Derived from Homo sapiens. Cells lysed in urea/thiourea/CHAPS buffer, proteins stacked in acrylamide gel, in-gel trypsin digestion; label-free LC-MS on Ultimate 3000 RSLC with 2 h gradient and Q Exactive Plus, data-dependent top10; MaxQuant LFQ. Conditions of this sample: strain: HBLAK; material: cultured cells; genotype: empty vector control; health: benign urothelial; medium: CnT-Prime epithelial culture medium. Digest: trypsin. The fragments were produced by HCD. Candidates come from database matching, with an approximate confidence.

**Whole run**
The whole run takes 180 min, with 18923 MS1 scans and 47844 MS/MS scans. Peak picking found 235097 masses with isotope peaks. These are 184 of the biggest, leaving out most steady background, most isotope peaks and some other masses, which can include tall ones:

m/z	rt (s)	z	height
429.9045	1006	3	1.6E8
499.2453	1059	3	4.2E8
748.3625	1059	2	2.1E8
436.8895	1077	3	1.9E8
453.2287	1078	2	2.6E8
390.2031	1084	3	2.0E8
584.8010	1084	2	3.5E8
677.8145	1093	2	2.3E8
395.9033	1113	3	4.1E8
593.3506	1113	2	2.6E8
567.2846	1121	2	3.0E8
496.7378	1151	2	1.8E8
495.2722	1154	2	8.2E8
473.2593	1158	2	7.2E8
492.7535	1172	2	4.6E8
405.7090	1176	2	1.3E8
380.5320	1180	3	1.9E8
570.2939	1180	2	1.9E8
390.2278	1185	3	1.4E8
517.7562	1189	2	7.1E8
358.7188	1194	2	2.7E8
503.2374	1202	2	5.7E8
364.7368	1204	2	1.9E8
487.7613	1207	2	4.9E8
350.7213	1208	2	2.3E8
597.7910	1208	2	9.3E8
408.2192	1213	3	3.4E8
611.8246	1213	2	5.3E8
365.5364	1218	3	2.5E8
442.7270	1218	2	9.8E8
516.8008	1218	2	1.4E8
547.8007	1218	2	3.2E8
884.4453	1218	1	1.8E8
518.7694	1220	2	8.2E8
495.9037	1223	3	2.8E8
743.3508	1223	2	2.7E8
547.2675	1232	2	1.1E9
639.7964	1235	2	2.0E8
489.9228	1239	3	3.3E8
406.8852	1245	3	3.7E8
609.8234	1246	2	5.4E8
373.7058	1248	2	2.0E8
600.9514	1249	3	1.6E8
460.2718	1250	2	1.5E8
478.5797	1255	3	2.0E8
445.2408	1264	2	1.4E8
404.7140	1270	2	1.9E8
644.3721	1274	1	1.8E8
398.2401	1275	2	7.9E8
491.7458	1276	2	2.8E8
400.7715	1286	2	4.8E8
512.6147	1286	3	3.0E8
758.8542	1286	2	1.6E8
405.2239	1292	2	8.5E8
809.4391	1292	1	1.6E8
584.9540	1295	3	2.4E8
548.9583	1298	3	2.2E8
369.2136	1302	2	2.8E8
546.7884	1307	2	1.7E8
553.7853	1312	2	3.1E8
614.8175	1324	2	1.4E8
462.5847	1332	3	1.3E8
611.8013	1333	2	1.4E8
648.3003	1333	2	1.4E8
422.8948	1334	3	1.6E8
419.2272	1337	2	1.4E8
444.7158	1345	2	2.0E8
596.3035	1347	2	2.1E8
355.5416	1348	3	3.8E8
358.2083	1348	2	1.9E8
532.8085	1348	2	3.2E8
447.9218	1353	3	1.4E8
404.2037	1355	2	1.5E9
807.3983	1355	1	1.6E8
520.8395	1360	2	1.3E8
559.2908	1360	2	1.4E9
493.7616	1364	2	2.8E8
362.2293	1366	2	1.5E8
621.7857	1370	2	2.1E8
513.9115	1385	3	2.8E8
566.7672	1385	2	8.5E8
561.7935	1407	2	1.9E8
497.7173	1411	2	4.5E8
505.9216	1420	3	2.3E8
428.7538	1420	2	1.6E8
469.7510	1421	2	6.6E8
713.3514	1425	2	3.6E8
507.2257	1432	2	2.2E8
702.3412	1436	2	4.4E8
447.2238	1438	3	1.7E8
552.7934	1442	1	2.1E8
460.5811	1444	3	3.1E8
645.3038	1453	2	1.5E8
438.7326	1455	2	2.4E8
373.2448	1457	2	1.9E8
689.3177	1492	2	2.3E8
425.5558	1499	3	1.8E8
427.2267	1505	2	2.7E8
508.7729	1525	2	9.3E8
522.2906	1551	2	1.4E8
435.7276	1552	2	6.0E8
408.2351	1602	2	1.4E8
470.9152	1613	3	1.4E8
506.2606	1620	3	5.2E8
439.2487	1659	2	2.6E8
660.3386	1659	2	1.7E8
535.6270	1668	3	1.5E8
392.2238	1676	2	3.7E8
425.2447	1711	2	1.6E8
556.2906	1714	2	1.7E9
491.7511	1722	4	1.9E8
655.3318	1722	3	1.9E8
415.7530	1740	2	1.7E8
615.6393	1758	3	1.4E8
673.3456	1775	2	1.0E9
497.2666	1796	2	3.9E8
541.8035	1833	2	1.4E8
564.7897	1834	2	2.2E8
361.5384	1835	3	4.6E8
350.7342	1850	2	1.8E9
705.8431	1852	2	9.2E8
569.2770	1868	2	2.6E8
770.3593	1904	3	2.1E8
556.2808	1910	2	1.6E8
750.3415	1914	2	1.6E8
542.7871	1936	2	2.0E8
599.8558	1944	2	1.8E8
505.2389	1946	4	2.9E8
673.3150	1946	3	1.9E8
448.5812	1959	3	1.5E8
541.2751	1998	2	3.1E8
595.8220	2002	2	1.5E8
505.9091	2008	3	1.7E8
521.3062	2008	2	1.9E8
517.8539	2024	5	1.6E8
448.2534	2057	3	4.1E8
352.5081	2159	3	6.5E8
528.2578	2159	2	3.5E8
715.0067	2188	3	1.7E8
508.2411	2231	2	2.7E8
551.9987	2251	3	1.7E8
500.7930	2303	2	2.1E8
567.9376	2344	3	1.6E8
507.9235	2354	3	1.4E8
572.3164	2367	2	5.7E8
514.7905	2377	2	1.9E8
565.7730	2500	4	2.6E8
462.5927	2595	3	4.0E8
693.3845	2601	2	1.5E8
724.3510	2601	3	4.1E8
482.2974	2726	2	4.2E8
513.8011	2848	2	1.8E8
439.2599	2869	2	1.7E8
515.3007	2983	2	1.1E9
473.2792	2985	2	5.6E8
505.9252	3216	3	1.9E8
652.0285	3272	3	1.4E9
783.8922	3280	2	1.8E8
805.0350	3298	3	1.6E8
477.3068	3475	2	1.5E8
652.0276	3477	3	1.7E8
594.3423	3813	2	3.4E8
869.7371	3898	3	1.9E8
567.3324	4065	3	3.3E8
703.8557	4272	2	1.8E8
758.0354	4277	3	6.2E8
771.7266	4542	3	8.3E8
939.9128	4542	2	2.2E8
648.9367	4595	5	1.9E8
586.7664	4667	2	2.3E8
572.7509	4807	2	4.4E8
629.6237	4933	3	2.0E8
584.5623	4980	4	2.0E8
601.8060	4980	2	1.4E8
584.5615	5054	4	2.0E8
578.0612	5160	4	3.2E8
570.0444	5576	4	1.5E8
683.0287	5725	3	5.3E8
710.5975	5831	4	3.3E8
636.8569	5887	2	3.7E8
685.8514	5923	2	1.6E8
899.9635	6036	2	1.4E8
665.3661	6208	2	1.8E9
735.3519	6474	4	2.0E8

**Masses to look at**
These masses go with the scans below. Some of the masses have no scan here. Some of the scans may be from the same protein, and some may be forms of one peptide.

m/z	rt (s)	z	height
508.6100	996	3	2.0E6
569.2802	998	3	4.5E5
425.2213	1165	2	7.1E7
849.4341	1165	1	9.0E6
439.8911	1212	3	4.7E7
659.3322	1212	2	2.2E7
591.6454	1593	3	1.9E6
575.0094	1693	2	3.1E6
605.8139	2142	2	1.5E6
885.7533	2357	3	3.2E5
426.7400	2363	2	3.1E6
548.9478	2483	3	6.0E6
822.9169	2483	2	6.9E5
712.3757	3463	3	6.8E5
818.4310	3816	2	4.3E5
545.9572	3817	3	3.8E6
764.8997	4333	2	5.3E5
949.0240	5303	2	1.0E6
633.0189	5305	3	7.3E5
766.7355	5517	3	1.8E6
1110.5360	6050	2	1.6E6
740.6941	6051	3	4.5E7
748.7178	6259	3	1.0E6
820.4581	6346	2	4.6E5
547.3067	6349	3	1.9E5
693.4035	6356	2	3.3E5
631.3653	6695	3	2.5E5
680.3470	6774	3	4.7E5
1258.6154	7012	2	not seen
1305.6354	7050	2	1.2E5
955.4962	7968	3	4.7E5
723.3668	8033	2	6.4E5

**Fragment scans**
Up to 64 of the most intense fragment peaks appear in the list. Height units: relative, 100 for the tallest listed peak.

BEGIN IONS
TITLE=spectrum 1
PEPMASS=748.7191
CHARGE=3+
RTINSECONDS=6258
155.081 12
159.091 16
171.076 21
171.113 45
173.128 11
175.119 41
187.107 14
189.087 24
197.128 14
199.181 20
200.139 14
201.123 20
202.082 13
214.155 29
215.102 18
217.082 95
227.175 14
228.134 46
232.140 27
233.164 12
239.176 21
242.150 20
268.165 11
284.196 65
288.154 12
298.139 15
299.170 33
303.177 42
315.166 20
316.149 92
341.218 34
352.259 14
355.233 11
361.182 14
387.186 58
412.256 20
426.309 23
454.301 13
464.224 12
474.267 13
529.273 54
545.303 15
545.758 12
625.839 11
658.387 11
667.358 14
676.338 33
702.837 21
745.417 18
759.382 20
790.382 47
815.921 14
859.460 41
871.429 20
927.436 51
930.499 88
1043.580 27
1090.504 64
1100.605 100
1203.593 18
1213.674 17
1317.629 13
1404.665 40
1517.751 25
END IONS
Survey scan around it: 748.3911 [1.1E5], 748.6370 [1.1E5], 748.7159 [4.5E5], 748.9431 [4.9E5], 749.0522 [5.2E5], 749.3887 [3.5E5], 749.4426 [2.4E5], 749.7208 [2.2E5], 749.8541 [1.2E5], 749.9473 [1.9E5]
Likeliest peptide: TDVAVQIISNIYHNFPEQR (99%)
Source protein: RNA helicase aquarius (AQR, O60306)
Peak labels:
y1: 175.119
y2: 303.177
y4: 529.273
y5: 676.338
y6: 790.382
y7: 927.436
y7^2+: 464.224
y8: 1090.504
y8^2+: 545.758
y9: 1203.593
y10: 1317.629
y11: 1404.665
y11^2+: 702.837
y12: 1517.751
y12^2+: 759.382
y13^2+: 815.921
b2: 217.082
b3: 316.149
b4: 387.186
y14-17^2+: 871.429
b3-18: 298.139
a2: 189.087
a3: 288.154
int IS-28: 173.128
int DV-28: 187.107
int II-28: 199.181
int VQ-28: 200.139
int IS: 201.123
int SN: 202.082
int QI-28: 214.155
int DV: 215.102
int II: 227.175
int VQ: 228.134
int QI: 242.150
int AVQ: 299.170
int ISN: 315.166
int VQI: 341.218
int QII: 355.233
int AVQI: 412.256
Further peaks fit a co-eluting peptide: LGLLGLANSLAIEGR [z=2] - b2 171.113, y2 232.140, b3 284.196, y3 361.182, b5 454.301, y4 474.267, y5 545.303, y6 658.387, y7 745.417, y8 859.460, y9 930.499, y10 1043.580, y11 1100.605

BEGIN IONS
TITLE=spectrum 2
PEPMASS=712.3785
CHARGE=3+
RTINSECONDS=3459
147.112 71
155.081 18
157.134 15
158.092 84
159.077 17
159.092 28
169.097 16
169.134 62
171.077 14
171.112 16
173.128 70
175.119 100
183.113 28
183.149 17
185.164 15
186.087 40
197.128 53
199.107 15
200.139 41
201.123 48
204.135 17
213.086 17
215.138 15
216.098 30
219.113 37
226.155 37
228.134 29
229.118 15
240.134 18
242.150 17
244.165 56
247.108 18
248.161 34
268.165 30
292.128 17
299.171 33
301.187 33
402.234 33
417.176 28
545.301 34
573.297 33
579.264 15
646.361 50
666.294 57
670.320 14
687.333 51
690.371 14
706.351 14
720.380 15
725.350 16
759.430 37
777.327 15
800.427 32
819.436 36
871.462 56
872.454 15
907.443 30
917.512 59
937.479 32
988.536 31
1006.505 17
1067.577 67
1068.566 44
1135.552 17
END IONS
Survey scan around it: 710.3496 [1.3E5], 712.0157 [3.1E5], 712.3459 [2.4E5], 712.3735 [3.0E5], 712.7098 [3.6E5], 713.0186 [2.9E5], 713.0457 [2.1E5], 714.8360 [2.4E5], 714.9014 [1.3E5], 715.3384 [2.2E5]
Likeliest peptide: AKNTFYETLPVAINGNGPTK (99%)
Source protein: Procollagen-lysine,2-oxoglutarate 5-dioxygenase 2 (PLOD2, O00469)
Peak labels:
y1: 147.112
y2: 248.161
y4: 402.234
y6: 573.297
y7: 687.333
y8: 800.427
y9: 871.462
y11: 1067.577
b2: 200.139
b6: 725.350
y7-17: 670.320
b2-17: 183.113
int PVA: 268.165
int AIN: 299.171

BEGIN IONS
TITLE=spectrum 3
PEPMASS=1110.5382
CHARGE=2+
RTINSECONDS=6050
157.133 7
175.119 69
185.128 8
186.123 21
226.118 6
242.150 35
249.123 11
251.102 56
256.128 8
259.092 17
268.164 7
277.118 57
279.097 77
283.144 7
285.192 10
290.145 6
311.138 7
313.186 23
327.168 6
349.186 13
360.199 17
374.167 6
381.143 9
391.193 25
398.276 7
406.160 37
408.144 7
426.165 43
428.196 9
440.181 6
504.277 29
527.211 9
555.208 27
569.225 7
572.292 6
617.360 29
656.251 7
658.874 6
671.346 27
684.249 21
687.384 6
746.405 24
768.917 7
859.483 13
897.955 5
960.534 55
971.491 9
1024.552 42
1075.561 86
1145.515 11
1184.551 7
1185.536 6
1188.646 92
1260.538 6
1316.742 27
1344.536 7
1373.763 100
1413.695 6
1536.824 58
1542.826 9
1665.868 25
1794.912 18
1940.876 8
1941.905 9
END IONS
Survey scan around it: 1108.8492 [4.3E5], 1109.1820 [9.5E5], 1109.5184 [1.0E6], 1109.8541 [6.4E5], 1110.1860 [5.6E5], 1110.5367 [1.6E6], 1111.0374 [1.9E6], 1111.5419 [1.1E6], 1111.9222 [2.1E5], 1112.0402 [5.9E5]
Likeliest peptide: DYFEEYGKIDTIEIITDR (99%)
Source protein: Heterogeneous nuclear ribonucleoproteins A2/B1 (HNRNPA2B1, P22626)
Peak labels:
y1: 175.119
y2: 290.145
y3: 391.193
y4: 504.277
y5: 617.360
y6: 746.405
y7: 859.483
y8: 960.534
y9: 1075.561
y10: 1188.646
y11: 1316.742
y11^2+: 658.874
y12: 1373.763
y12^2+: 687.384
y13: 1536.824
y13^2+: 768.917
y14: 1665.868
y15: 1794.912
y15^2+: 897.955
y16^2+: 971.491
b2: 279.097
b3: 426.165
b4: 555.208
b5: 684.249
b9: 1145.515
b10: 1260.538
y3-17: 374.167
a2: 251.102
a4: 527.211
a5: 656.251
int GK: 186.123
int FE-28: 249.123
int EE: 259.092
int FE: 277.118
int YF-28: 283.144
int YF: 311.138
int YGK: 349.186
int FEE: 406.160
int YFE: 440.181
int YFEE: 569.225

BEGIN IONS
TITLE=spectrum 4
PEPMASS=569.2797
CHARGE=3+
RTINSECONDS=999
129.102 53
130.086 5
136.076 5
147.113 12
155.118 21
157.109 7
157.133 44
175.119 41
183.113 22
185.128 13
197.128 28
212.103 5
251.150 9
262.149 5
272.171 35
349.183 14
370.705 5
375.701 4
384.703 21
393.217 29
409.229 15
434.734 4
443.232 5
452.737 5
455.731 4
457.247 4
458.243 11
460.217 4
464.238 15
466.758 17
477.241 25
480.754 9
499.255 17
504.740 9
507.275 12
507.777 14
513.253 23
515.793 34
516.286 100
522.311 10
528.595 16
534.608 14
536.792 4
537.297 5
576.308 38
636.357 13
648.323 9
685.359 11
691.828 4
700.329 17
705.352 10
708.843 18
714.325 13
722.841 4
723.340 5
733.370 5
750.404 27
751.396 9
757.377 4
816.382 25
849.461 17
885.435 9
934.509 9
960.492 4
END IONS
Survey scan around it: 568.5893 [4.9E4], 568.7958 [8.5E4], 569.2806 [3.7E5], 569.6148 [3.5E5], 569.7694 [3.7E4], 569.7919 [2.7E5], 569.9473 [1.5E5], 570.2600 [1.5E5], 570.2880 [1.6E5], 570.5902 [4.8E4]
Likeliest peptide: ALSRQEM[Carbamidomethyl]QEVQSSR (70%)
Source protein: Heterogeneous nuclear ribonucleoproteins A2/B1 (HNRNPA2B1, P22626), if the peptide is right
Peak labels:
y1: 175.119
y2: 262.149
y3: 349.183
y4: 477.241
y5: 576.308
y6: 705.352
b2: 185.128
b6: 685.359
b12^2+: 722.841
y1-18: 157.109
y4-17: 460.217
y7-17: 816.382
y11-18^2+: 708.843
b12-17^2+: 714.325
a2: 157.133
b12^2+ iso1: 723.340

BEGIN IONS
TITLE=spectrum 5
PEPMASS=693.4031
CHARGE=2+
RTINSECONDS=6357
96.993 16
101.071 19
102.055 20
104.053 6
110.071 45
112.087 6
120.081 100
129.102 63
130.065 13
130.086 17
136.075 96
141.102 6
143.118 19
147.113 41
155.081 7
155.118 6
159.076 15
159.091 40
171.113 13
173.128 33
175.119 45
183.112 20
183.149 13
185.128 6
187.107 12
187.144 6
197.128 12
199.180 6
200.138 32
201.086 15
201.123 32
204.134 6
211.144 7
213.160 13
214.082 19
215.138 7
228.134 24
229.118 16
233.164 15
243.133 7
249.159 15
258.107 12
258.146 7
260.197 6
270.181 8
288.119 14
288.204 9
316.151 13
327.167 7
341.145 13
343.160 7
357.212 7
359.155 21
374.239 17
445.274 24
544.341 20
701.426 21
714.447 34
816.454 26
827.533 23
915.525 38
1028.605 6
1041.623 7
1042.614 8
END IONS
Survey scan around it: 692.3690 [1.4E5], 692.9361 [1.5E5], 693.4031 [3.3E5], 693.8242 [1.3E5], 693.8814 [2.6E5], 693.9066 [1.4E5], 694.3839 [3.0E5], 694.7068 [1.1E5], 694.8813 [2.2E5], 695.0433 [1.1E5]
Likeliest peptide: GSSIDVLGIVANLK (99%)
Source protein: Beta/gamma crystallin domain-containing protein 1 (CRYBG1, Q9Y4K1)
Peak labels:
y1: 147.113
y2: 260.197
y3: 374.239
y4: 445.274
y5: 544.341
y7: 714.447
y8: 827.533
y10: 1041.623
y1-18: 129.102
y1-17: 130.086
y3-17: 357.212
b3-18: 214.082
b4-18: 327.167

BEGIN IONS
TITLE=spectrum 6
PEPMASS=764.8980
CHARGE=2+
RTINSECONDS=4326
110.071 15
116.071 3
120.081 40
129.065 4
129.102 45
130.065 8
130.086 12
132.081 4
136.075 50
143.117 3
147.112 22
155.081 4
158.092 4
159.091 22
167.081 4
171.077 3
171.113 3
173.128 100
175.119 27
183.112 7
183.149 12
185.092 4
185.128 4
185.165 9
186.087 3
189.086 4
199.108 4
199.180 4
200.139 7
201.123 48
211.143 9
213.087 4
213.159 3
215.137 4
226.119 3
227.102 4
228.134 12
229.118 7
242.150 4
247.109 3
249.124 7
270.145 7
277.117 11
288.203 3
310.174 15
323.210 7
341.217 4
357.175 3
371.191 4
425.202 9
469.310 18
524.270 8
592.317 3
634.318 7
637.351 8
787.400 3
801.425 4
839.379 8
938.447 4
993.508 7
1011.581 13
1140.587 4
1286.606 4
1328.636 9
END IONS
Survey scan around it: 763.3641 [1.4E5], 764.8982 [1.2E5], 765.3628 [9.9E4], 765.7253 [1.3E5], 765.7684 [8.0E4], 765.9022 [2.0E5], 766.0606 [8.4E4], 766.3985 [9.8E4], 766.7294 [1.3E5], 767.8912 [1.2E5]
Likeliest peptide: TVSTFEVQIVDYK (99%)
Source protein: EGF domain-specific O-linked N-acetylglucosamine transferase (EOGT, Q5NDL2)
Peak labels:
y1: 147.112
y2: 310.174
y3: 425.202
y4: 524.270
y5: 637.351
y9: 1140.587
b2: 201.123
y1-18: 129.102
y1-17: 130.086
b2-18: 183.112
b3-18: 270.145
b4-18: 371.191
a2: 173.128
int ST-18: 171.077
int IV-28: 185.165
int ST: 189.086
int VQ-28: 200.139
int IV: 213.159
int VQ: 228.134
int EV: 229.118
int QI: 242.150
int TF: 249.124
int FE: 277.117
int VQI: 341.217
int EVQ: 357.175
imm. F: 120.081
imm. Y: 136.075

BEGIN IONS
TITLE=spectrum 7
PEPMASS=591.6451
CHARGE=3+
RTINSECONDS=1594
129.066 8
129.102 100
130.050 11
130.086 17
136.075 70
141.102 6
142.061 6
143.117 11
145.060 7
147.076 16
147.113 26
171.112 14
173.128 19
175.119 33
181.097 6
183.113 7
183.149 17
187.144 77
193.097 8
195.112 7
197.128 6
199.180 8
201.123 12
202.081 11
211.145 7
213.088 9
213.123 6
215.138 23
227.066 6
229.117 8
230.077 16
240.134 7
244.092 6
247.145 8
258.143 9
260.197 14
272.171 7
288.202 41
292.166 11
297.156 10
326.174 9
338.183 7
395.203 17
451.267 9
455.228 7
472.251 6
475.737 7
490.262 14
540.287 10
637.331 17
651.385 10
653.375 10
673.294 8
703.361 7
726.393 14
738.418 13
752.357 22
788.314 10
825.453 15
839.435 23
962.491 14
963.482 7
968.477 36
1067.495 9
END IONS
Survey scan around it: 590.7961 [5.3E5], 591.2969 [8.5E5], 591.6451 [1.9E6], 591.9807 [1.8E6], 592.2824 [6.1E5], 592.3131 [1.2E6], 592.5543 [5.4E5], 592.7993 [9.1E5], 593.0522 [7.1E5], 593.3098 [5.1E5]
Likeliest peptide: KYYKVEPLDFGGTQK (99%)
Source protein: Beta-hexosaminidase subunit beta (HEXB, P07686)
Peak labels:
y1: 147.113
y5: 490.262
y6: 637.331
y7: 752.357
y9: 962.491
b2: 292.166
b3: 455.228
y1-18: 129.102
y1-17: 130.086
y2-17: 258.143
y5-18: 472.251
imm. Y: 136.075

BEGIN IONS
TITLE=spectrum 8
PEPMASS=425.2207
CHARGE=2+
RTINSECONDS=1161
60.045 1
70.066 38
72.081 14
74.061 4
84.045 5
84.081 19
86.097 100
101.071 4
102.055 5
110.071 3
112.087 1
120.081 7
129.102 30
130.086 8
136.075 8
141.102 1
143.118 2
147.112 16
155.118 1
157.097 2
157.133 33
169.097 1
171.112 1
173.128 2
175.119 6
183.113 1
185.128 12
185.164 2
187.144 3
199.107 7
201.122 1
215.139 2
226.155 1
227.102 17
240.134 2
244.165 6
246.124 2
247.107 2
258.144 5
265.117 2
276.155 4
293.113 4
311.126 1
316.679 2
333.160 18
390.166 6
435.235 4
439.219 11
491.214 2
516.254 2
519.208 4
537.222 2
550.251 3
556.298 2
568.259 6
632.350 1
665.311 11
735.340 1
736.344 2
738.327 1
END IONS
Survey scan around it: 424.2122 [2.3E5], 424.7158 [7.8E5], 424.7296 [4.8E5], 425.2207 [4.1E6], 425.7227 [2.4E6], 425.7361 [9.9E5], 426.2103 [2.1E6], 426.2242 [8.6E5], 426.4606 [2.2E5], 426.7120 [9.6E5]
Likeliest peptide: LAPEYEK (99%)
Source protein: Protein disulfide-isomerase A4 (PDIA4, P13667)
Peak labels:
y1: 147.112
y2: 276.155
y3: 439.219
y4: 568.259
y5: 665.311
y5^2+: 333.160
y6: 736.344
b2: 185.128
y1-18: 129.102
y1-17: 130.086
y2-18: 258.144
y4-18: 550.251
a2: 157.133
int AP-28: 141.102
int AP: 169.097
int PE-28: 199.107
int PE: 227.102
int EY-28: 265.117
int EY: 293.113
int PEY: 390.166
int PEYE: 519.208
imm. P: 70.066
imm. E-18: 84.045
imm. K-17: 84.081
imm. L/I: 86.097
imm. E: 102.055
imm. Y: 136.075

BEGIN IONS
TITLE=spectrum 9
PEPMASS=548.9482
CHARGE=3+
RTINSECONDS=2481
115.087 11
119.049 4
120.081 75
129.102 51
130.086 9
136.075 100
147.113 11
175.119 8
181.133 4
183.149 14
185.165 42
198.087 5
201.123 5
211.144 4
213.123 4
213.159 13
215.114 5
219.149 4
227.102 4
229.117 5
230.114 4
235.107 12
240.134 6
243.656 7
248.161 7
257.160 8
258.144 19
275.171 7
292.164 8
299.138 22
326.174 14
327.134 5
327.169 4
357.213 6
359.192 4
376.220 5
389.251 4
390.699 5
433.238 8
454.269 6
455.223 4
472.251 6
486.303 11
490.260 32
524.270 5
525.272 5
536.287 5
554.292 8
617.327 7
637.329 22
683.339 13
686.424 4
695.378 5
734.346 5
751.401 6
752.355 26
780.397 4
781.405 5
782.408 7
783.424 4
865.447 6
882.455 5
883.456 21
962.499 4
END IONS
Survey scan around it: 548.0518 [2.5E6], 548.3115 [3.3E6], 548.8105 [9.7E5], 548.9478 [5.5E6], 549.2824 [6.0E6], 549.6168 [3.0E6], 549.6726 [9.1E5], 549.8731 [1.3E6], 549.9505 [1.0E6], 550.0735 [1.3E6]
Compared with scan 7, this peptide measures about 128.09 Da lighter. Shared peaks include scan 7's y1, y5, y6, y7 and y9. Shifted by that mass: that scan's b3 to 327.134 (b2 here).
Likeliest peptide: YYKVEPLDFGGTQK (99%)
Source protein: Beta-hexosaminidase subunit beta (HEXB, P07686)
Peak labels:
y1: 147.113
y2: 275.171
y3: 376.220
y4: 433.238
y5: 490.260
y6: 637.329
y7: 752.355
y8: 865.447
y9: 962.499
b2: 327.134
b3: 455.223
b4: 554.292
b5: 683.339
b6: 780.397
b6^2+: 390.699
y1-18: 129.102
y1-17: 130.086
y2-18: 257.160
y2-17: 258.144
y3-17: 359.192
y5-18: 472.251
y7-18: 734.346
b4-18: 536.287
a2: 299.138
int PL-28: 183.149
int VE-28: 201.123
int PL: 211.144
int EP: 227.102
int VE: 229.117
int TQ: 230.114
int YK: 292.164
int KVE: 357.213
imm. F: 120.081
imm. Y: 136.075

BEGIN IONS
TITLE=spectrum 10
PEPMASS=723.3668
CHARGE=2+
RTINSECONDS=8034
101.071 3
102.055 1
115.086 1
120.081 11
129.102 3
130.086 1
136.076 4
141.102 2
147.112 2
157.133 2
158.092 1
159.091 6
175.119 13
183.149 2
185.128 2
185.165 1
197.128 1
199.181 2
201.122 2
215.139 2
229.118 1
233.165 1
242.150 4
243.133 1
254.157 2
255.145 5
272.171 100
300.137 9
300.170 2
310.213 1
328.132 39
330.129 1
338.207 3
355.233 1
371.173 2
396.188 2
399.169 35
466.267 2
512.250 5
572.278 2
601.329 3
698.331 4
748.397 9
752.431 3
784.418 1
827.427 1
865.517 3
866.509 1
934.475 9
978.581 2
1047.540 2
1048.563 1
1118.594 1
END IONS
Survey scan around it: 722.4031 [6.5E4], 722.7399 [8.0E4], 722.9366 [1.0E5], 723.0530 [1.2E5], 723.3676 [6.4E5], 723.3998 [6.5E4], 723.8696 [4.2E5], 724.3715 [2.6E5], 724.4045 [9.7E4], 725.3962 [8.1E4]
Likeliest peptide: C[Pyro-carbamidomethyl]AIALWFTLDPR (70%)
Source protein: Prolyl 3-hydroxylase 1 (P3H1, Q32P28), if the peptide is right
Peak labels:
y1: 175.119
y2: 272.171
y5: 601.329
y6: 748.397
y7: 934.475
y9: 1118.594
b3: 328.132
b4: 399.169
b5: 512.250
b6: 698.331
y1-17: 158.092
y2-17: 255.145
a3: 300.137
a4: 371.173
int AI-28: 157.133
int AI: 185.128
int TL-18: 197.128
int LD-28: 201.122
int TL: 215.139
int LD: 229.118
int LW: 300.170
imm. F: 120.081
imm. W: 159.091

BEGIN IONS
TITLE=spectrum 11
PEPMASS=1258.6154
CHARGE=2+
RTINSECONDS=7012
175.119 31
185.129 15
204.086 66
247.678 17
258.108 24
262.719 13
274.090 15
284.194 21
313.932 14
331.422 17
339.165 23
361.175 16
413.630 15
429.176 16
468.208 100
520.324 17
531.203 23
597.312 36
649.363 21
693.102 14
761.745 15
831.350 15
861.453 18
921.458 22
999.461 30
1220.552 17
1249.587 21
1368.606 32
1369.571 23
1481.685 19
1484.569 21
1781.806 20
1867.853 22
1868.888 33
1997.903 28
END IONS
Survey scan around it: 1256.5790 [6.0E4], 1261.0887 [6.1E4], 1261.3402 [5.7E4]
Likeliest peptide: LAVVHESEGLLGYIYC[Carbamidomethyl]DFFQR (90%)
Source protein: Mitochondrial intermediate peptidase (MIPEP, Q99797)
Peak labels:
y1: 175.119
y4: 597.312
y10: 1368.606
y11: 1481.685
y15: 1867.853
b2: 185.129
b3: 284.194
b5: 520.324
b6: 649.363

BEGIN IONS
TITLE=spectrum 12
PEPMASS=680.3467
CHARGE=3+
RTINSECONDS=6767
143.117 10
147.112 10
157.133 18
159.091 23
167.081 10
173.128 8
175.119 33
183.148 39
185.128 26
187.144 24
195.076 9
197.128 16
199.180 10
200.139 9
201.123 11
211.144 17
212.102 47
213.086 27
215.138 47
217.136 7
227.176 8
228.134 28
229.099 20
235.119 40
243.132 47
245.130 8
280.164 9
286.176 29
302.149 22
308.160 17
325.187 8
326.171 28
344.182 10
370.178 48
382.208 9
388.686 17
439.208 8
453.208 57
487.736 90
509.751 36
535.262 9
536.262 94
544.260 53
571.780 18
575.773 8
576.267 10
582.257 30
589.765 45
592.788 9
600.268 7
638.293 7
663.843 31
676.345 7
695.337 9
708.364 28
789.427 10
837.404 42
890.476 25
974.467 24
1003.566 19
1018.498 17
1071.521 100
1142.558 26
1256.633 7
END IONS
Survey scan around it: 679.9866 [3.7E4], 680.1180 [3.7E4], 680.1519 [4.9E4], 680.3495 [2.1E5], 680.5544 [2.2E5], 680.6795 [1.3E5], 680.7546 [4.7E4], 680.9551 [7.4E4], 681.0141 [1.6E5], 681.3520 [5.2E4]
Likeliest peptide: C[Pyro-carbamidomethyl]LLETLALAPHEEYIQR (70%)
Source protein: Protein O-mannosyl-transferase TMTC3 (TMTC3, Q6ZXV5), if the peptide is right
Peak labels:
y1: 175.119
y5: 708.364
y6: 837.404
y7: 974.467
y7^2+: 487.736
y8: 1071.521
y8^2+: 536.262
y9: 1142.558
y9^2+: 571.780
y11^2+: 663.843
b3: 370.178
b5: 600.268
b5-18: 582.257
b6-18: 695.337
a2: 229.099
int TLA: 286.176
int LET-18: 326.171
int LET: 344.182

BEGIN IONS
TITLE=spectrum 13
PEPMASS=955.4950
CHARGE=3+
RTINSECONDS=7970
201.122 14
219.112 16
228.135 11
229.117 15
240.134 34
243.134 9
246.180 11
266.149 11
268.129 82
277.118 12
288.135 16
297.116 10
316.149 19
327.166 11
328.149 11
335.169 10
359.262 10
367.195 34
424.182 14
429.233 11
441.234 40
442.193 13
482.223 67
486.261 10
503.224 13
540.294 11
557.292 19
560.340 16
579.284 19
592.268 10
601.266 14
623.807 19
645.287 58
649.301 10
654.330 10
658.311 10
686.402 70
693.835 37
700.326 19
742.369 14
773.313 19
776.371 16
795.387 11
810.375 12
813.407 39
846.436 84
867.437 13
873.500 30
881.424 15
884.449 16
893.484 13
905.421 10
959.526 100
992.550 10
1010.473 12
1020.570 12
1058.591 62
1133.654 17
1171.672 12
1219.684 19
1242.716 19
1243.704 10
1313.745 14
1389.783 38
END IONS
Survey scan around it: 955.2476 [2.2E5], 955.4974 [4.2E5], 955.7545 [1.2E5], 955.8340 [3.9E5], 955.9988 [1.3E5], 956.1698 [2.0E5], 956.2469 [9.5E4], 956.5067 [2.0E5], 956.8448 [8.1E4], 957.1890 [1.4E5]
Likeliest peptide: LSDLQNAAAGSFASAFAALVLC[Carbamidomethyl]PTELVK (90%)
Source protein: Mitochondrial ornithine transporter 1 (SLC25A15, Q9Y619)
Peak labels:
y2: 246.180
y3: 359.262
y6: 686.402
y7: 846.436
y8: 959.526
y9: 1058.591
y10: 1171.672
y11: 1242.716
y12: 1313.745
b2: 201.122
b3: 316.149
b4: 429.233
b5: 557.292
b7: 742.369
b8: 813.407
b9: 884.449
b8-18: 795.387
int PTE: 328.149
int PTEL: 441.234

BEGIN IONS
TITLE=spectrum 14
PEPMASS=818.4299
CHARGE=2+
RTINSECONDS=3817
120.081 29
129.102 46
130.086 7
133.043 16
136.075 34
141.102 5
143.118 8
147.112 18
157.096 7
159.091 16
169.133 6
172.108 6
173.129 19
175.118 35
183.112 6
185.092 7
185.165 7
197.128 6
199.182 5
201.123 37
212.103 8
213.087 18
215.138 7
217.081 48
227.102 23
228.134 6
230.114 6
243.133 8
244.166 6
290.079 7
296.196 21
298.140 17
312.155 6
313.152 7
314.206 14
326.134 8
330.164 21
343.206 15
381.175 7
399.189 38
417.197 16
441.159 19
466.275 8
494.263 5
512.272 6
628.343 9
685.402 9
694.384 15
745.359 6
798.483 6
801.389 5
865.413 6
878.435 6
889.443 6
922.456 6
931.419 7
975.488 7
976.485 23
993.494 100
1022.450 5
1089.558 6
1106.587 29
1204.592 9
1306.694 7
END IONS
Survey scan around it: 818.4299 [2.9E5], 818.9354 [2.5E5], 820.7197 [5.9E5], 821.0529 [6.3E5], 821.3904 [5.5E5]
Likeliest peptide: SEISLLPSDIDRYK (99%)
Source protein: Glycerol-3-phosphate dehydrogenase, mitochondrial (GPD2, P43304)
Peak labels:
y1: 147.112
y3: 466.275
y5: 694.384
y8: 993.494
y9: 1106.587
y11: 1306.694
b2: 217.081
b3: 330.164
b4: 417.197
y1-18: 129.102
y1-17: 130.086
y7-18: 878.435
y8-18: 975.488
y9-17: 1089.558
b3-18: 312.155
b4-18: 399.189
b5-18: 512.272
int PS-28: 157.096
int IS-28: 173.129
int IS-18: 183.112
int PS: 185.092
int IS: 201.123
int EI-28: 215.138
int EI: 243.133
int ISL-18: 296.196
int ISL: 314.206
imm. Y: 136.075

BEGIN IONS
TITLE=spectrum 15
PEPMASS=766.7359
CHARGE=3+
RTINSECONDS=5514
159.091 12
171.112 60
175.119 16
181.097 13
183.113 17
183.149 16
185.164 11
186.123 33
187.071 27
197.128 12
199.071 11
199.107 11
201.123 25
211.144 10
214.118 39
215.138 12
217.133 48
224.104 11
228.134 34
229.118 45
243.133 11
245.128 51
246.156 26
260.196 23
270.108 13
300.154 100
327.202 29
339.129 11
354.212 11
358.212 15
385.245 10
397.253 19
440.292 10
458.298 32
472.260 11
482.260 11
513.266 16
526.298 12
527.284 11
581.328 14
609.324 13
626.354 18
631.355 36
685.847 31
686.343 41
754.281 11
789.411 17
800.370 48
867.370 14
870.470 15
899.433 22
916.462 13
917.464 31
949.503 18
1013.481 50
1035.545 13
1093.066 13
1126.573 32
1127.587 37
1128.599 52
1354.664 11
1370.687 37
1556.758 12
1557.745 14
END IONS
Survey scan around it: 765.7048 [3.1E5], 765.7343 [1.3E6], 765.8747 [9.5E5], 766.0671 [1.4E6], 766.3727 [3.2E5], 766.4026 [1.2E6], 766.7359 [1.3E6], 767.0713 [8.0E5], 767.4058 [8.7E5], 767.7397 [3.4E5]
Likeliest peptide: IDATSASVLASRFDVSGYPTIK (90%)
Source protein: Protein disulfide-isomerase A4 (PDIA4, P13667)
Peak labels:
y2: 260.196
y4: 458.298
y10: 1126.573
y16^2+: 870.470
y18^2+: 949.503
y20^2+: 1035.545
y21^2+: 1093.066
b2: 229.118
b3: 300.154
y4-18: 440.292
a2: 201.123
Further peaks fit a co-eluting peptide: LGEINVIGEPFLNVNC[Carbamidomethyl]EHIK [z=3] - b2 171.112, y3 397.253, y4 526.298, b5 527.284, b6 626.354, y6 800.370, y7 899.433, y8 1013.481, y11 1370.687, y13 1556.758

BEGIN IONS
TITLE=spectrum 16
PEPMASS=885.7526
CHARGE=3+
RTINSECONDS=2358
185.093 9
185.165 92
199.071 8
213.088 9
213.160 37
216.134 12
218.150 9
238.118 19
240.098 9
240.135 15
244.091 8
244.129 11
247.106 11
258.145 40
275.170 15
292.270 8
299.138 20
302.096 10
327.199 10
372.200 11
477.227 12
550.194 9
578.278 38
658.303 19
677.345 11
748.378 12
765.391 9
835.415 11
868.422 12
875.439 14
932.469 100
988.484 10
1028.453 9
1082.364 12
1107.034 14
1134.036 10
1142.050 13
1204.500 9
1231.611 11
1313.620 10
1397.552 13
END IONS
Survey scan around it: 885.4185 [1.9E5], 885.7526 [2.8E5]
Likeliest peptide: LVC[Carbamidomethyl]SGENDNHGQIAN[Deamidated]LPSAVTSDQK (55%) or LVC[Carbamidomethyl]SGENDNHGQIANLPSAVTSDQK with an M+1 precursor (25%)
Source protein: Protein ELYS (AHCTF1, Q8WYP5), if the peptide is right
Peak labels (best match):
y2: 275.170
y4: 477.227
y5: 578.278
y6: 677.345
y7: 748.378
y8: 835.415
y9: 932.469
y12: 1231.611
y15^2+: 765.391
b2: 213.160
y2-17: 258.145
a2: 185.165
int PS: 185.093
int EN: 244.091

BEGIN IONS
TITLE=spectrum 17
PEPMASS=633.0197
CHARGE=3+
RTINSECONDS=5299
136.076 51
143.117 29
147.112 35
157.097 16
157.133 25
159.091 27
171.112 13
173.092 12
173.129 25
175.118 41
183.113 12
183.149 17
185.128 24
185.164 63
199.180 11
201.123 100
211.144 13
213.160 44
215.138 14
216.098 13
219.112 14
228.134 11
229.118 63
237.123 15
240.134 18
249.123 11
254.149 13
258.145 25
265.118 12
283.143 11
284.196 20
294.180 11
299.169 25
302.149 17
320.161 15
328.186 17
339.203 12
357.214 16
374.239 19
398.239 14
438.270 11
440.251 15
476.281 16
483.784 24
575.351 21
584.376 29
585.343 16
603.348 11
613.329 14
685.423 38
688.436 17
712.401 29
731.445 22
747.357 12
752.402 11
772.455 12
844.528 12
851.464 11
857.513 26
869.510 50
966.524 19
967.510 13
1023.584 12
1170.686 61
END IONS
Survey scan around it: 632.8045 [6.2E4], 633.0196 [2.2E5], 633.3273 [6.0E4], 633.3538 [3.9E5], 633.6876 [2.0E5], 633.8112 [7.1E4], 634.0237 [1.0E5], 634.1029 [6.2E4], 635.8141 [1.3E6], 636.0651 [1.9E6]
Likeliest peptide: VLAFTAVGDGPPSPTIQVK (99%)
Source protein: Receptor-type tyrosine-protein phosphatase F (PTPRF, P10586)
Peak labels:
y1: 147.112
y3: 374.239
y6: 685.423
y7: 772.455
y8: 869.510
y9^2+: 483.784
y10: 1023.584
b2: 213.160
b3: 284.196
b6: 603.348
y3-17: 357.214
b6-18: 585.343
a2: 185.164
a6: 575.351
int AVG: 228.134
int AFT-18: 302.149
int AFT: 320.161
int PTIQ: 440.251

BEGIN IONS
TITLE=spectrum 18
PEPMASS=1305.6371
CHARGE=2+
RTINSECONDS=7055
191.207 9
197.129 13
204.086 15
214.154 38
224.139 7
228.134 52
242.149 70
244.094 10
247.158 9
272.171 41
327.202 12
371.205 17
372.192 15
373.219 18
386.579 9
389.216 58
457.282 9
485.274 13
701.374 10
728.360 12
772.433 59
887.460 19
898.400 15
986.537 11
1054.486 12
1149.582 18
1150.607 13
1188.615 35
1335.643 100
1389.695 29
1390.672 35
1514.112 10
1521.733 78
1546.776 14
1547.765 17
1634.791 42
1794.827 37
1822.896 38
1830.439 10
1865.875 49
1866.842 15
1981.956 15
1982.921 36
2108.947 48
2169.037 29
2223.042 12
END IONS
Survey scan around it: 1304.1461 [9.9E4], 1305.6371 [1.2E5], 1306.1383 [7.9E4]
Likeliest peptide: QLFIGGEAC[Carbamidomethyl]LWGEYVDATNLTPR (99%)
Source protein: Beta-hexosaminidase subunit beta (HEXB, P07686)
Peak labels:
y2: 272.171
y3: 373.219
y7: 772.433
y8: 887.460
y9: 986.537
y10: 1149.582
y12: 1335.643
y13: 1521.733
y14: 1634.791
y15: 1794.827
y16: 1865.875
y19: 2108.947
b2: 242.149
b3: 389.216
b2-18: 224.139
b3-18: 371.205
b3-17: 372.192
b4-17: 485.274
b7-17: 728.360
a2: 214.154
int NL: 228.134
int GGE: 244.094

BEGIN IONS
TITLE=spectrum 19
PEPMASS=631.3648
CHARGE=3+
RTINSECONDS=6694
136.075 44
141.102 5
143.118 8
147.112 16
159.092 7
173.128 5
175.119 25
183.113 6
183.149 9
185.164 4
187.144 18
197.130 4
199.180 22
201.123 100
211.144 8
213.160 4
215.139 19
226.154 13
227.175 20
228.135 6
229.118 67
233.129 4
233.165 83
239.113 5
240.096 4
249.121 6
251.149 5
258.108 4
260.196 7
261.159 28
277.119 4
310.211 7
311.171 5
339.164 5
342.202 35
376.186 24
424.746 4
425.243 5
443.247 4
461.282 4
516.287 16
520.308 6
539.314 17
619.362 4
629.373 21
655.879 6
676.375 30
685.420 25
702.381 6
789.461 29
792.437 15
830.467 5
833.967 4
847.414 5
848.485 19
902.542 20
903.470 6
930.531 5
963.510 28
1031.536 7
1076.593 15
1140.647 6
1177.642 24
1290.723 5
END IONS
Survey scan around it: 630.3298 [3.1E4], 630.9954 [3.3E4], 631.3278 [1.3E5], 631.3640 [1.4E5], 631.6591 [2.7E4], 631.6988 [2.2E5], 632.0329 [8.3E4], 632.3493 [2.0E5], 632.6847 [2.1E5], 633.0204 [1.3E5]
Likeliest peptide: FLDILLTLDYPKEALK (99%)
Source protein: Procollagen-lysine,2-oxoglutarate 5-dioxygenase 2 (PLOD2, O00469)
Peak labels:
y1: 147.112
y2: 260.196
y6: 685.420
y7: 848.485
y7^2+: 424.746
y8: 963.510
y9: 1076.593
y10: 1177.642
y11: 1290.723
b2: 261.159
b3: 376.186
y4-17: 443.247
y7-18: 830.467
a2: 233.165
int LDI: 342.202
int PKEAL: 539.314
imm. Y: 136.075
y7^2+ iso1: 425.243

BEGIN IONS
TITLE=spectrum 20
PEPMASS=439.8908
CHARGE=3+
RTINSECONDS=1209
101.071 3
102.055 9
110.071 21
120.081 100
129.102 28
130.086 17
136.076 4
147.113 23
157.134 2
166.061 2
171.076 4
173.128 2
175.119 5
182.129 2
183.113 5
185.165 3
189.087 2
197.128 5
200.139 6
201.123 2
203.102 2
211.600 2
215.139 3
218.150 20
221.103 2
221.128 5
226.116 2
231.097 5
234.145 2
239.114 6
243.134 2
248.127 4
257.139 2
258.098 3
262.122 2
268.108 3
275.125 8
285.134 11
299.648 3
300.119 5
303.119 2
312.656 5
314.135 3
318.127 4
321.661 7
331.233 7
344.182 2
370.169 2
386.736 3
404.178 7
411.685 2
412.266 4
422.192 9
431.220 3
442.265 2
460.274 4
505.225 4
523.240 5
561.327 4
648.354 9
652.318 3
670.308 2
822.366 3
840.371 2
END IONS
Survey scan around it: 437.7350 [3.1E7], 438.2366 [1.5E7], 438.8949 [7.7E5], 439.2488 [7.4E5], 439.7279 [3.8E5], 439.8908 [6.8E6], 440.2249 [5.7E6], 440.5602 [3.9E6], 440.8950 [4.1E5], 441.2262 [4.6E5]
Likeliest peptide: FHHTFSTEIAK (99%)
Source protein: Protein disulfide-isomerase A4 (PDIA4, P13667)
Peak labels:
y1: 147.113
y2: 218.150
y3: 331.233
y4: 460.274
y5: 561.327
y6: 648.354
b2: 285.134
b3: 422.192
b3^2+: 211.600
b4: 523.240
b4^2+: 262.122
b5: 670.308
y1-18: 129.102
y1-17: 130.086
y2-18: 200.139
y2-17: 201.123
y4-18: 442.265
b3-18: 404.178
b4-18: 505.225
b6-18^2+: 370.169
b7-18: 840.371
a2: 257.139
int ST-18: 171.076
int ST: 189.087
int TE-28: 203.102
int EI-28: 215.139
int HT-18: 221.103
int TE: 231.097
int HT: 239.114
int EI: 243.134
int HH: 275.125
int STE-18: 300.119
int STE: 318.127
int TEI: 344.182
imm. E: 102.055
imm. H: 110.071
imm. F: 120.081

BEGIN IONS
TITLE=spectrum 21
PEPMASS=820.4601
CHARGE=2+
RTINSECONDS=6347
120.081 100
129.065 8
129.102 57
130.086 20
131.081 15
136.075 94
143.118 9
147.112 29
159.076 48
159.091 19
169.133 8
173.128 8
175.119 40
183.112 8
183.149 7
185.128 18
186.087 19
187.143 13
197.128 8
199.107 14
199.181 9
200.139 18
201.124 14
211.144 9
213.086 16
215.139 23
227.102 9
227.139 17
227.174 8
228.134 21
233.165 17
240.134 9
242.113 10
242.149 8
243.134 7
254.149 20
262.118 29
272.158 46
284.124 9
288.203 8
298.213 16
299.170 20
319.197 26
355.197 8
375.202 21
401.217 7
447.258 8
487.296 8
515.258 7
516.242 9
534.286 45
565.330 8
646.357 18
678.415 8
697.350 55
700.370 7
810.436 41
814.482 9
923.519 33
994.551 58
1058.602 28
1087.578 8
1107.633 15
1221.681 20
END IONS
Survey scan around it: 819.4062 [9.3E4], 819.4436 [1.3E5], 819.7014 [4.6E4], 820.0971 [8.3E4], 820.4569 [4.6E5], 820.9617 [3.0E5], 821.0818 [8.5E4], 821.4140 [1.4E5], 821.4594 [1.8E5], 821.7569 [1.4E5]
Likeliest peptide: SALFNLALLYSQTAK (99%)
Source protein: Protein O-mannosyl-transferase TMTC3 (TMTC3, Q6ZXV5)
Peak labels:
y1: 147.112
y3: 319.197
y4: 447.258
y5: 534.286
y6: 697.350
y7: 810.436
y8: 923.519
y9: 994.551
y10: 1107.633
y11: 1221.681
b2: 159.076
b3: 272.158
b6: 646.357
y1-18: 129.102
y1-17: 130.086
y2-18: 200.139
y2-17: 201.124
b3-18: 254.149
b4-18: 401.217
b5-18: 515.258
b5-17: 516.242
b7-17: 700.370
a2: 131.081
int AL: 185.128
int LL-28: 199.181
int LL: 227.174
int NL: 228.134
int FN: 262.118
int LAL: 298.213
int NLA: 299.170
int LFN: 375.202
imm. F: 120.081
imm. Y: 136.075

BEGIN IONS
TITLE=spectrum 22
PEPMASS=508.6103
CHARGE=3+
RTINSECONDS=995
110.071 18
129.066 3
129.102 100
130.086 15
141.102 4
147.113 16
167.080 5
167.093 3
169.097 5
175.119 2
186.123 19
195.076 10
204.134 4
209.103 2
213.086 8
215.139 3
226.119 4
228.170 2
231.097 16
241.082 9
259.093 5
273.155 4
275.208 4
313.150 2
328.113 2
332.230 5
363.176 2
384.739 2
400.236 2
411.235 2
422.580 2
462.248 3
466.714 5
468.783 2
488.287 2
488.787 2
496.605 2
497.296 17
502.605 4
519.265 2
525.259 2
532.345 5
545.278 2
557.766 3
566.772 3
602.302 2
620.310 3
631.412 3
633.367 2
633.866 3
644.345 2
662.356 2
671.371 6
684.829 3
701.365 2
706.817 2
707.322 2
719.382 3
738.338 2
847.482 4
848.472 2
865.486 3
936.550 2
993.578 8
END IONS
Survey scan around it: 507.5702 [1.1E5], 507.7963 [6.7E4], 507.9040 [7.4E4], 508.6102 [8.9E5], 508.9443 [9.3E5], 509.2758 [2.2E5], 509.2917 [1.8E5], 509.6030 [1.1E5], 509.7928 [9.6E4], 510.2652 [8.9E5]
Likeliest peptide: EESGKPGAHVTVK[Carbamidomethyl]K (35%)
Source protein: Heterogeneous nuclear ribonucleoproteins A2/B1 (HNRNPA2B1, P22626), if the peptide is right
Peak labels:
y1: 147.113
y2: 332.230
y4: 532.345
y5: 631.412
y6^2+: 384.739
y9: 993.578
y9^2+: 497.296
y12^2+: 633.367
y12^3+: 422.580
b2: 259.093
y1-18: 129.102
y1-17: 130.086
y9-18^2+: 488.287
y9-17^2+: 488.787
b2-18: 241.082
b3-18: 328.113
b8-18: 738.338
a2: 231.097
prec-18^3+: 502.605
int PGA: 226.119
int SGK: 273.155
int PGAH: 363.176
int PGAHV: 462.248
imm. H: 110.071
y12^2+ iso1: 633.866

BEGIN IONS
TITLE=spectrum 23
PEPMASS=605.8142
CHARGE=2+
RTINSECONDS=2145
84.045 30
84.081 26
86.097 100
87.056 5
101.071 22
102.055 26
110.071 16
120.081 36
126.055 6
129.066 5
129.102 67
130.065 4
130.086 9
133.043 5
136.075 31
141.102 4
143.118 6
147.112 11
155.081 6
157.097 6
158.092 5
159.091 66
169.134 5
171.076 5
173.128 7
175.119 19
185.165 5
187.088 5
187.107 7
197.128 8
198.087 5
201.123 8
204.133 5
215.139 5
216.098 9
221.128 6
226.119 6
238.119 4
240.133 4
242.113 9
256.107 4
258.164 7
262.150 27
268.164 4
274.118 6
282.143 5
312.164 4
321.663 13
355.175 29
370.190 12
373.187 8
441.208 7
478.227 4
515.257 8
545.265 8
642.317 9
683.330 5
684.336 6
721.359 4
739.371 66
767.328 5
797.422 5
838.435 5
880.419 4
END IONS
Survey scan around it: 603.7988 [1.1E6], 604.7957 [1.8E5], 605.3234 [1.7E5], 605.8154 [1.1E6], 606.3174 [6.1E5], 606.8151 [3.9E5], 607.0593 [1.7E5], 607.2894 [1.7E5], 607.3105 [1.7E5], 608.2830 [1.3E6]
Likeliest peptide: VSWVPPPADSR (99%)
Source protein: Receptor-type tyrosine-protein phosphatase F (PTPRF, P10586)
Peak labels:
y1: 175.119
y2: 262.150
y5: 545.265
y6: 642.317
y6^2+: 321.663
y7: 739.371
y7^2+: 370.190
y8: 838.435
b2: 187.107
b3: 373.187
y1-17: 158.092
y7-18: 721.359
b3-18: 355.175
int PPPAD: 478.227
imm. W: 159.091

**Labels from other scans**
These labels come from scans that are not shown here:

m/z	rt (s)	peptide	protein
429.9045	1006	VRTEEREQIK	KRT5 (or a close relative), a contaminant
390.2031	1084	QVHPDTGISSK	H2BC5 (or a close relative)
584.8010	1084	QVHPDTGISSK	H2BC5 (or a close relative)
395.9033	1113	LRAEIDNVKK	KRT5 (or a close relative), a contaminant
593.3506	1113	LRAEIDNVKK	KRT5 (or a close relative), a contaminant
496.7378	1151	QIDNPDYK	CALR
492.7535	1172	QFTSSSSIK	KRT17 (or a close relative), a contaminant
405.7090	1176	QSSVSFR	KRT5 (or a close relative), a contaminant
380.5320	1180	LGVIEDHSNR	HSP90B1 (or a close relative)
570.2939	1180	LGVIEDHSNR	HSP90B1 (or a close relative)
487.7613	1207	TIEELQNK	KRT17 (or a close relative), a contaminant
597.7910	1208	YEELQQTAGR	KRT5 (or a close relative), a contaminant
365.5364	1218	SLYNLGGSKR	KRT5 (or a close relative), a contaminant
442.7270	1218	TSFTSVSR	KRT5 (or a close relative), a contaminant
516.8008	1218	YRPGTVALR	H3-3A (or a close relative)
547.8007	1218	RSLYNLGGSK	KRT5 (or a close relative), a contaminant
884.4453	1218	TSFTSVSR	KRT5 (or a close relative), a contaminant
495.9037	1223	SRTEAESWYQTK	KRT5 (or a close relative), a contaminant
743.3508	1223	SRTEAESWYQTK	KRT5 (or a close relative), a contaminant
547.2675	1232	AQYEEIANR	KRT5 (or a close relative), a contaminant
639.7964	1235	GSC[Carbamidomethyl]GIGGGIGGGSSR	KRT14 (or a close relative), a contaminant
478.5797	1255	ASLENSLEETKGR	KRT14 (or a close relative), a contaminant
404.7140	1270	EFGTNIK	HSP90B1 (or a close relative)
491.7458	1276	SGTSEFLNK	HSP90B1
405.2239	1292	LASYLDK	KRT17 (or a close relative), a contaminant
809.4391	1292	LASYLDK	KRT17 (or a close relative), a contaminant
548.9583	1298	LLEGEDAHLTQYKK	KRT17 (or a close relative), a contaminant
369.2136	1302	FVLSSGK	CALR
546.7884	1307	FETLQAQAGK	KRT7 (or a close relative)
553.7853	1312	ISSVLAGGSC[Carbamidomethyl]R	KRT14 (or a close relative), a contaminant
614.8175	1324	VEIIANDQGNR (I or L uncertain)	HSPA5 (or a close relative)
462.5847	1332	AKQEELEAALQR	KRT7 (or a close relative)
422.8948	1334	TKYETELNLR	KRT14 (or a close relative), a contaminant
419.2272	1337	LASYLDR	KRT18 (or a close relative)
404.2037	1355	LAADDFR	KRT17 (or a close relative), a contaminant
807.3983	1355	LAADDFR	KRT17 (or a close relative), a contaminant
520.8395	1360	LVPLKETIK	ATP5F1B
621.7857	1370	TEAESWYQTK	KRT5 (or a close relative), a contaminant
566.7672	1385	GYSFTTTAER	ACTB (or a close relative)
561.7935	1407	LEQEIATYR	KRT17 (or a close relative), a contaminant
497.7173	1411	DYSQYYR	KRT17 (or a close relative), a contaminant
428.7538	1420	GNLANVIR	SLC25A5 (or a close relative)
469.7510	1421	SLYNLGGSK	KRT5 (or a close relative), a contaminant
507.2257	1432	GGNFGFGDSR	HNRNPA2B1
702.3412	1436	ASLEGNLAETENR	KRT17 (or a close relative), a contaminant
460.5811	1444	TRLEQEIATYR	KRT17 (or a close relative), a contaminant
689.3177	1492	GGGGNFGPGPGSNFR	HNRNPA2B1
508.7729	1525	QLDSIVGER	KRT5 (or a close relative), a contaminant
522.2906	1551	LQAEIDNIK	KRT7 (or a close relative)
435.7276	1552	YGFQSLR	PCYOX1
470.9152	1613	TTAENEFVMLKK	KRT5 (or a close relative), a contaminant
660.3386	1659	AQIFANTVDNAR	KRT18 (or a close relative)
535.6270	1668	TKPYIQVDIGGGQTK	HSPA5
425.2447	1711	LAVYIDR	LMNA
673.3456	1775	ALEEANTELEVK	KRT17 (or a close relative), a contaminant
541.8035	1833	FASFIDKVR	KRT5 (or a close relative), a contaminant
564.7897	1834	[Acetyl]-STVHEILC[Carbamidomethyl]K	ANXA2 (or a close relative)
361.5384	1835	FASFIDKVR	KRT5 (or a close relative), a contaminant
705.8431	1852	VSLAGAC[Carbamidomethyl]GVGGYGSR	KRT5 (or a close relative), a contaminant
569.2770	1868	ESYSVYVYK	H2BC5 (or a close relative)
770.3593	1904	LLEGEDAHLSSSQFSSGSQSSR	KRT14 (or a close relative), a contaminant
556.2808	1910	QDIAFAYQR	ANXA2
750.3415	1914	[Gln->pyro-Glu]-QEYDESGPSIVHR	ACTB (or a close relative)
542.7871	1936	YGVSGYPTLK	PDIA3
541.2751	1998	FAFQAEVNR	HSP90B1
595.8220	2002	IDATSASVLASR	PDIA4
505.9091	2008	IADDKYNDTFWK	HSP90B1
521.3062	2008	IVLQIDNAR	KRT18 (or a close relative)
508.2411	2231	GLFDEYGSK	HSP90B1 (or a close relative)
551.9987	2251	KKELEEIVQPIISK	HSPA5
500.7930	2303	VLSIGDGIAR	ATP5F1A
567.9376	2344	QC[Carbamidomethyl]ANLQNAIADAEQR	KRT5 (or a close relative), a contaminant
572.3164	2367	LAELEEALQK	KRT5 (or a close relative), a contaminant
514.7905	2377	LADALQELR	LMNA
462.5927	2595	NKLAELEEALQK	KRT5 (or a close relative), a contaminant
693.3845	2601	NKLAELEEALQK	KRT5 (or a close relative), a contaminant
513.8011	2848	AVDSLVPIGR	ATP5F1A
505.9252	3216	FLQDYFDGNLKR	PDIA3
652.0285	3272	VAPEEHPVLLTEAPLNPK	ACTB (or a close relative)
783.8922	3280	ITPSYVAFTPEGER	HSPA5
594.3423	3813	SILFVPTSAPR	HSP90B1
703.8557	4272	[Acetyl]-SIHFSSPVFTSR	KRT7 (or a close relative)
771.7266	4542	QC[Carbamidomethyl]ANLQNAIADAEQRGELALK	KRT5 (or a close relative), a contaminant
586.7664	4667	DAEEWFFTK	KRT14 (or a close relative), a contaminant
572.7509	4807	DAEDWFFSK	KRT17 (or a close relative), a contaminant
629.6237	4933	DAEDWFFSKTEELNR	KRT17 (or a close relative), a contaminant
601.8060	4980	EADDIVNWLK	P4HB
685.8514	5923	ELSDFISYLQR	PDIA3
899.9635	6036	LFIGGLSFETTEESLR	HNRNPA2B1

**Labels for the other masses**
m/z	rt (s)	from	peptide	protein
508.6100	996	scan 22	EESGKPGAHVTVK[Carbamidomethyl]K (only a guess)	HNRNPA2B1, if the peptide is right
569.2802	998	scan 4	ALSRQEM[Carbamidomethyl]QEVQSSR (uncertain)	HNRNPA2B1, if the peptide is right
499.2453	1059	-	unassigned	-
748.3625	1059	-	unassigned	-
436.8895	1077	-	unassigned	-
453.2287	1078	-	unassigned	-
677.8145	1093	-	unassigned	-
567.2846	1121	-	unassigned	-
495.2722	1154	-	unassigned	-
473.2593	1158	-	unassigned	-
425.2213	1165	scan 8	LAPEYEK	PDIA4
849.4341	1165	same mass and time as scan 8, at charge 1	LAPEYEK	PDIA4
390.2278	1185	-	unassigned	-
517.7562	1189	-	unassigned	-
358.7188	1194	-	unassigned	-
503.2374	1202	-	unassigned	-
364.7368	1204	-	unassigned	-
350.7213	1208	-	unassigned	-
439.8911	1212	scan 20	FHHTFSTEIAK	PDIA4
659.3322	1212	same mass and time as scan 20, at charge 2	FHHTFSTEIAK	PDIA4
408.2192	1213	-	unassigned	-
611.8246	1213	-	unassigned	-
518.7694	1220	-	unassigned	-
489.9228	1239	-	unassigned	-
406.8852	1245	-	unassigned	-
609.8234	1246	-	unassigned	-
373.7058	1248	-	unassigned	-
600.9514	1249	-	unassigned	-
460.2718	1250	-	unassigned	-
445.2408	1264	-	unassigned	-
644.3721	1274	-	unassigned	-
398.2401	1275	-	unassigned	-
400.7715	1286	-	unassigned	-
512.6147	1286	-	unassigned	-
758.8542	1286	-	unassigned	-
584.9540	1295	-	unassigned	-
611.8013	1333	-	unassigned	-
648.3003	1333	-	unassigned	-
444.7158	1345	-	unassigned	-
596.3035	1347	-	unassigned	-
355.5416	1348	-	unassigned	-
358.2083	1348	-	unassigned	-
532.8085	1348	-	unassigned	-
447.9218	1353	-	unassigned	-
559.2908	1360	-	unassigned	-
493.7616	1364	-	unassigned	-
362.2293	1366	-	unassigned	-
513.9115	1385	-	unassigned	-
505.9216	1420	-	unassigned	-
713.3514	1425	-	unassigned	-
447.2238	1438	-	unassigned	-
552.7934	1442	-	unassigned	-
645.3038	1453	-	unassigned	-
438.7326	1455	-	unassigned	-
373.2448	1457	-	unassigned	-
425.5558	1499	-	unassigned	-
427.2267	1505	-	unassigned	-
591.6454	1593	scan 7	KYYKVEPLDFGGTQK	HEXB
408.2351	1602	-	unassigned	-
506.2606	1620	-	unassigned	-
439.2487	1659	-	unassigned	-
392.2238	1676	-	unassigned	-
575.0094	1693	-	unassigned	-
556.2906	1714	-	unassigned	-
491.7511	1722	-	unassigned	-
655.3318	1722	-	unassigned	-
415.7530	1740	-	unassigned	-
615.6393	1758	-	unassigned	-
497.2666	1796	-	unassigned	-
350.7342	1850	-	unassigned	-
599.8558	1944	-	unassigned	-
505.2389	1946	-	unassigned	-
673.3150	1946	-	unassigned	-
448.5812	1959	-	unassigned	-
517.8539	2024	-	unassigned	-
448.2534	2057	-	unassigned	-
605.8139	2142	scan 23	VSWVPPPADSR	PTPRF
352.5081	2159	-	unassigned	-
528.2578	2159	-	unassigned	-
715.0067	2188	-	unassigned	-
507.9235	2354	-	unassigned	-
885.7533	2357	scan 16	LVC[Carbamidomethyl]SGENDNHGQIAN[Deamidated]LPSAVTSDQK (uncertain)	AHCTF1, if the peptide is right
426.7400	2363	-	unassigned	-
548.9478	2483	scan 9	YYKVEPLDFGGTQK	HEXB
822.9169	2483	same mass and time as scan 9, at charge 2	YYKVEPLDFGGTQK	HEXB
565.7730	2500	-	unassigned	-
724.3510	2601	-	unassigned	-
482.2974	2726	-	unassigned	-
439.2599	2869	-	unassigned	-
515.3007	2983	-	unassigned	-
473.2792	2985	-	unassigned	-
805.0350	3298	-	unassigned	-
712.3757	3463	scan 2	AKNTFYETLPVAINGNGPTK	PLOD2
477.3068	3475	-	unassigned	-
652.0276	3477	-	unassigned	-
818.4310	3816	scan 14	SEISLLPSDIDRYK	GPD2
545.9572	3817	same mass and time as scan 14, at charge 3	SEISLLPSDIDRYK	GPD2
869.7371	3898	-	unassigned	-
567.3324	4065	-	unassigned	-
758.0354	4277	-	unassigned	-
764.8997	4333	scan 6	TVSTFEVQIVDYK	EOGT
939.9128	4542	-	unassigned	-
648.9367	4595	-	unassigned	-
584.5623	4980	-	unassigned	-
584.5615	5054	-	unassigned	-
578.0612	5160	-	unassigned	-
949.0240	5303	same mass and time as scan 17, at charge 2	VLAFTAVGDGPPSPTIQVK	PTPRF
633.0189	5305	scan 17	VLAFTAVGDGPPSPTIQVK	PTPRF
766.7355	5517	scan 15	IDATSASVLASRFDVSGYPTIK	PDIA4
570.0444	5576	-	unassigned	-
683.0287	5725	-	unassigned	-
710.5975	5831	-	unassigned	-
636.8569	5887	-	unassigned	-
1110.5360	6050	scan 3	DYFEEYGKIDTIEIITDR	HNRNPA2B1
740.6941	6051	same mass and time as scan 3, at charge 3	DYFEEYGKIDTIEIITDR	HNRNPA2B1
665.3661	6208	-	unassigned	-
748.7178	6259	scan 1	TDVAVQIISNIYHNFPEQR	AQR
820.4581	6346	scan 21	SALFNLALLYSQTAK	TMTC3
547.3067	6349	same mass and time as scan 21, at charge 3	SALFNLALLYSQTAK	TMTC3
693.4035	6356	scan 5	GSSIDVLGIVANLK	CRYBG1
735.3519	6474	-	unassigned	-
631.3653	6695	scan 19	FLDILLTLDYPKEALK	PLOD2
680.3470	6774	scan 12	C[Pyro-carbamidomethyl]LLETLALAPHEEYIQR (uncertain)	TMTC3, if the peptide is right
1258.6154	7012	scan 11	LAVVHESEGLLGYIYC[Carbamidomethyl]DFFQR	MIPEP
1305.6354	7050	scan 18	QLFIGGEAC[Carbamidomethyl]LWGEYVDATNLTPR	HEXB
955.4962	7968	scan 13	LSDLQNAAAGSFASAFAALVLC[Carbamidomethyl]PTELVK	SLC25A15
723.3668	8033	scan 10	C[Pyro-carbamidomethyl]AIALWFTLDPR (uncertain)	P3H1, if the peptide is right

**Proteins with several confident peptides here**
- Scans 2 and 19: 2 peptides of Procollagen-lysine,2-oxoglutarate 5-dioxygenase 2 (PLOD2, O00469). These scans cover residues 240-259 and 314-329 of its 737 residues.
- Scans 7, 9 and 18: 3 peptides of Beta-hexosaminidase subunit beta (HEXB, P07686). These scans cover residues 462-476 and 479-501 of its 556 residues.
- Scans 8, 15 and 20: 3 peptides of Protein disulfide-isomerase A4 (PDIA4, P13667). These scans cover residues 120-141, 212-218 and 336-346 of its 645 residues.
- Scans 17 and 23: 2 peptides of Receptor-type tyrosine-protein phosphatase F (PTPRF, P10586). These scans cover residues 488-506 and 625-635 of its 1907 residues.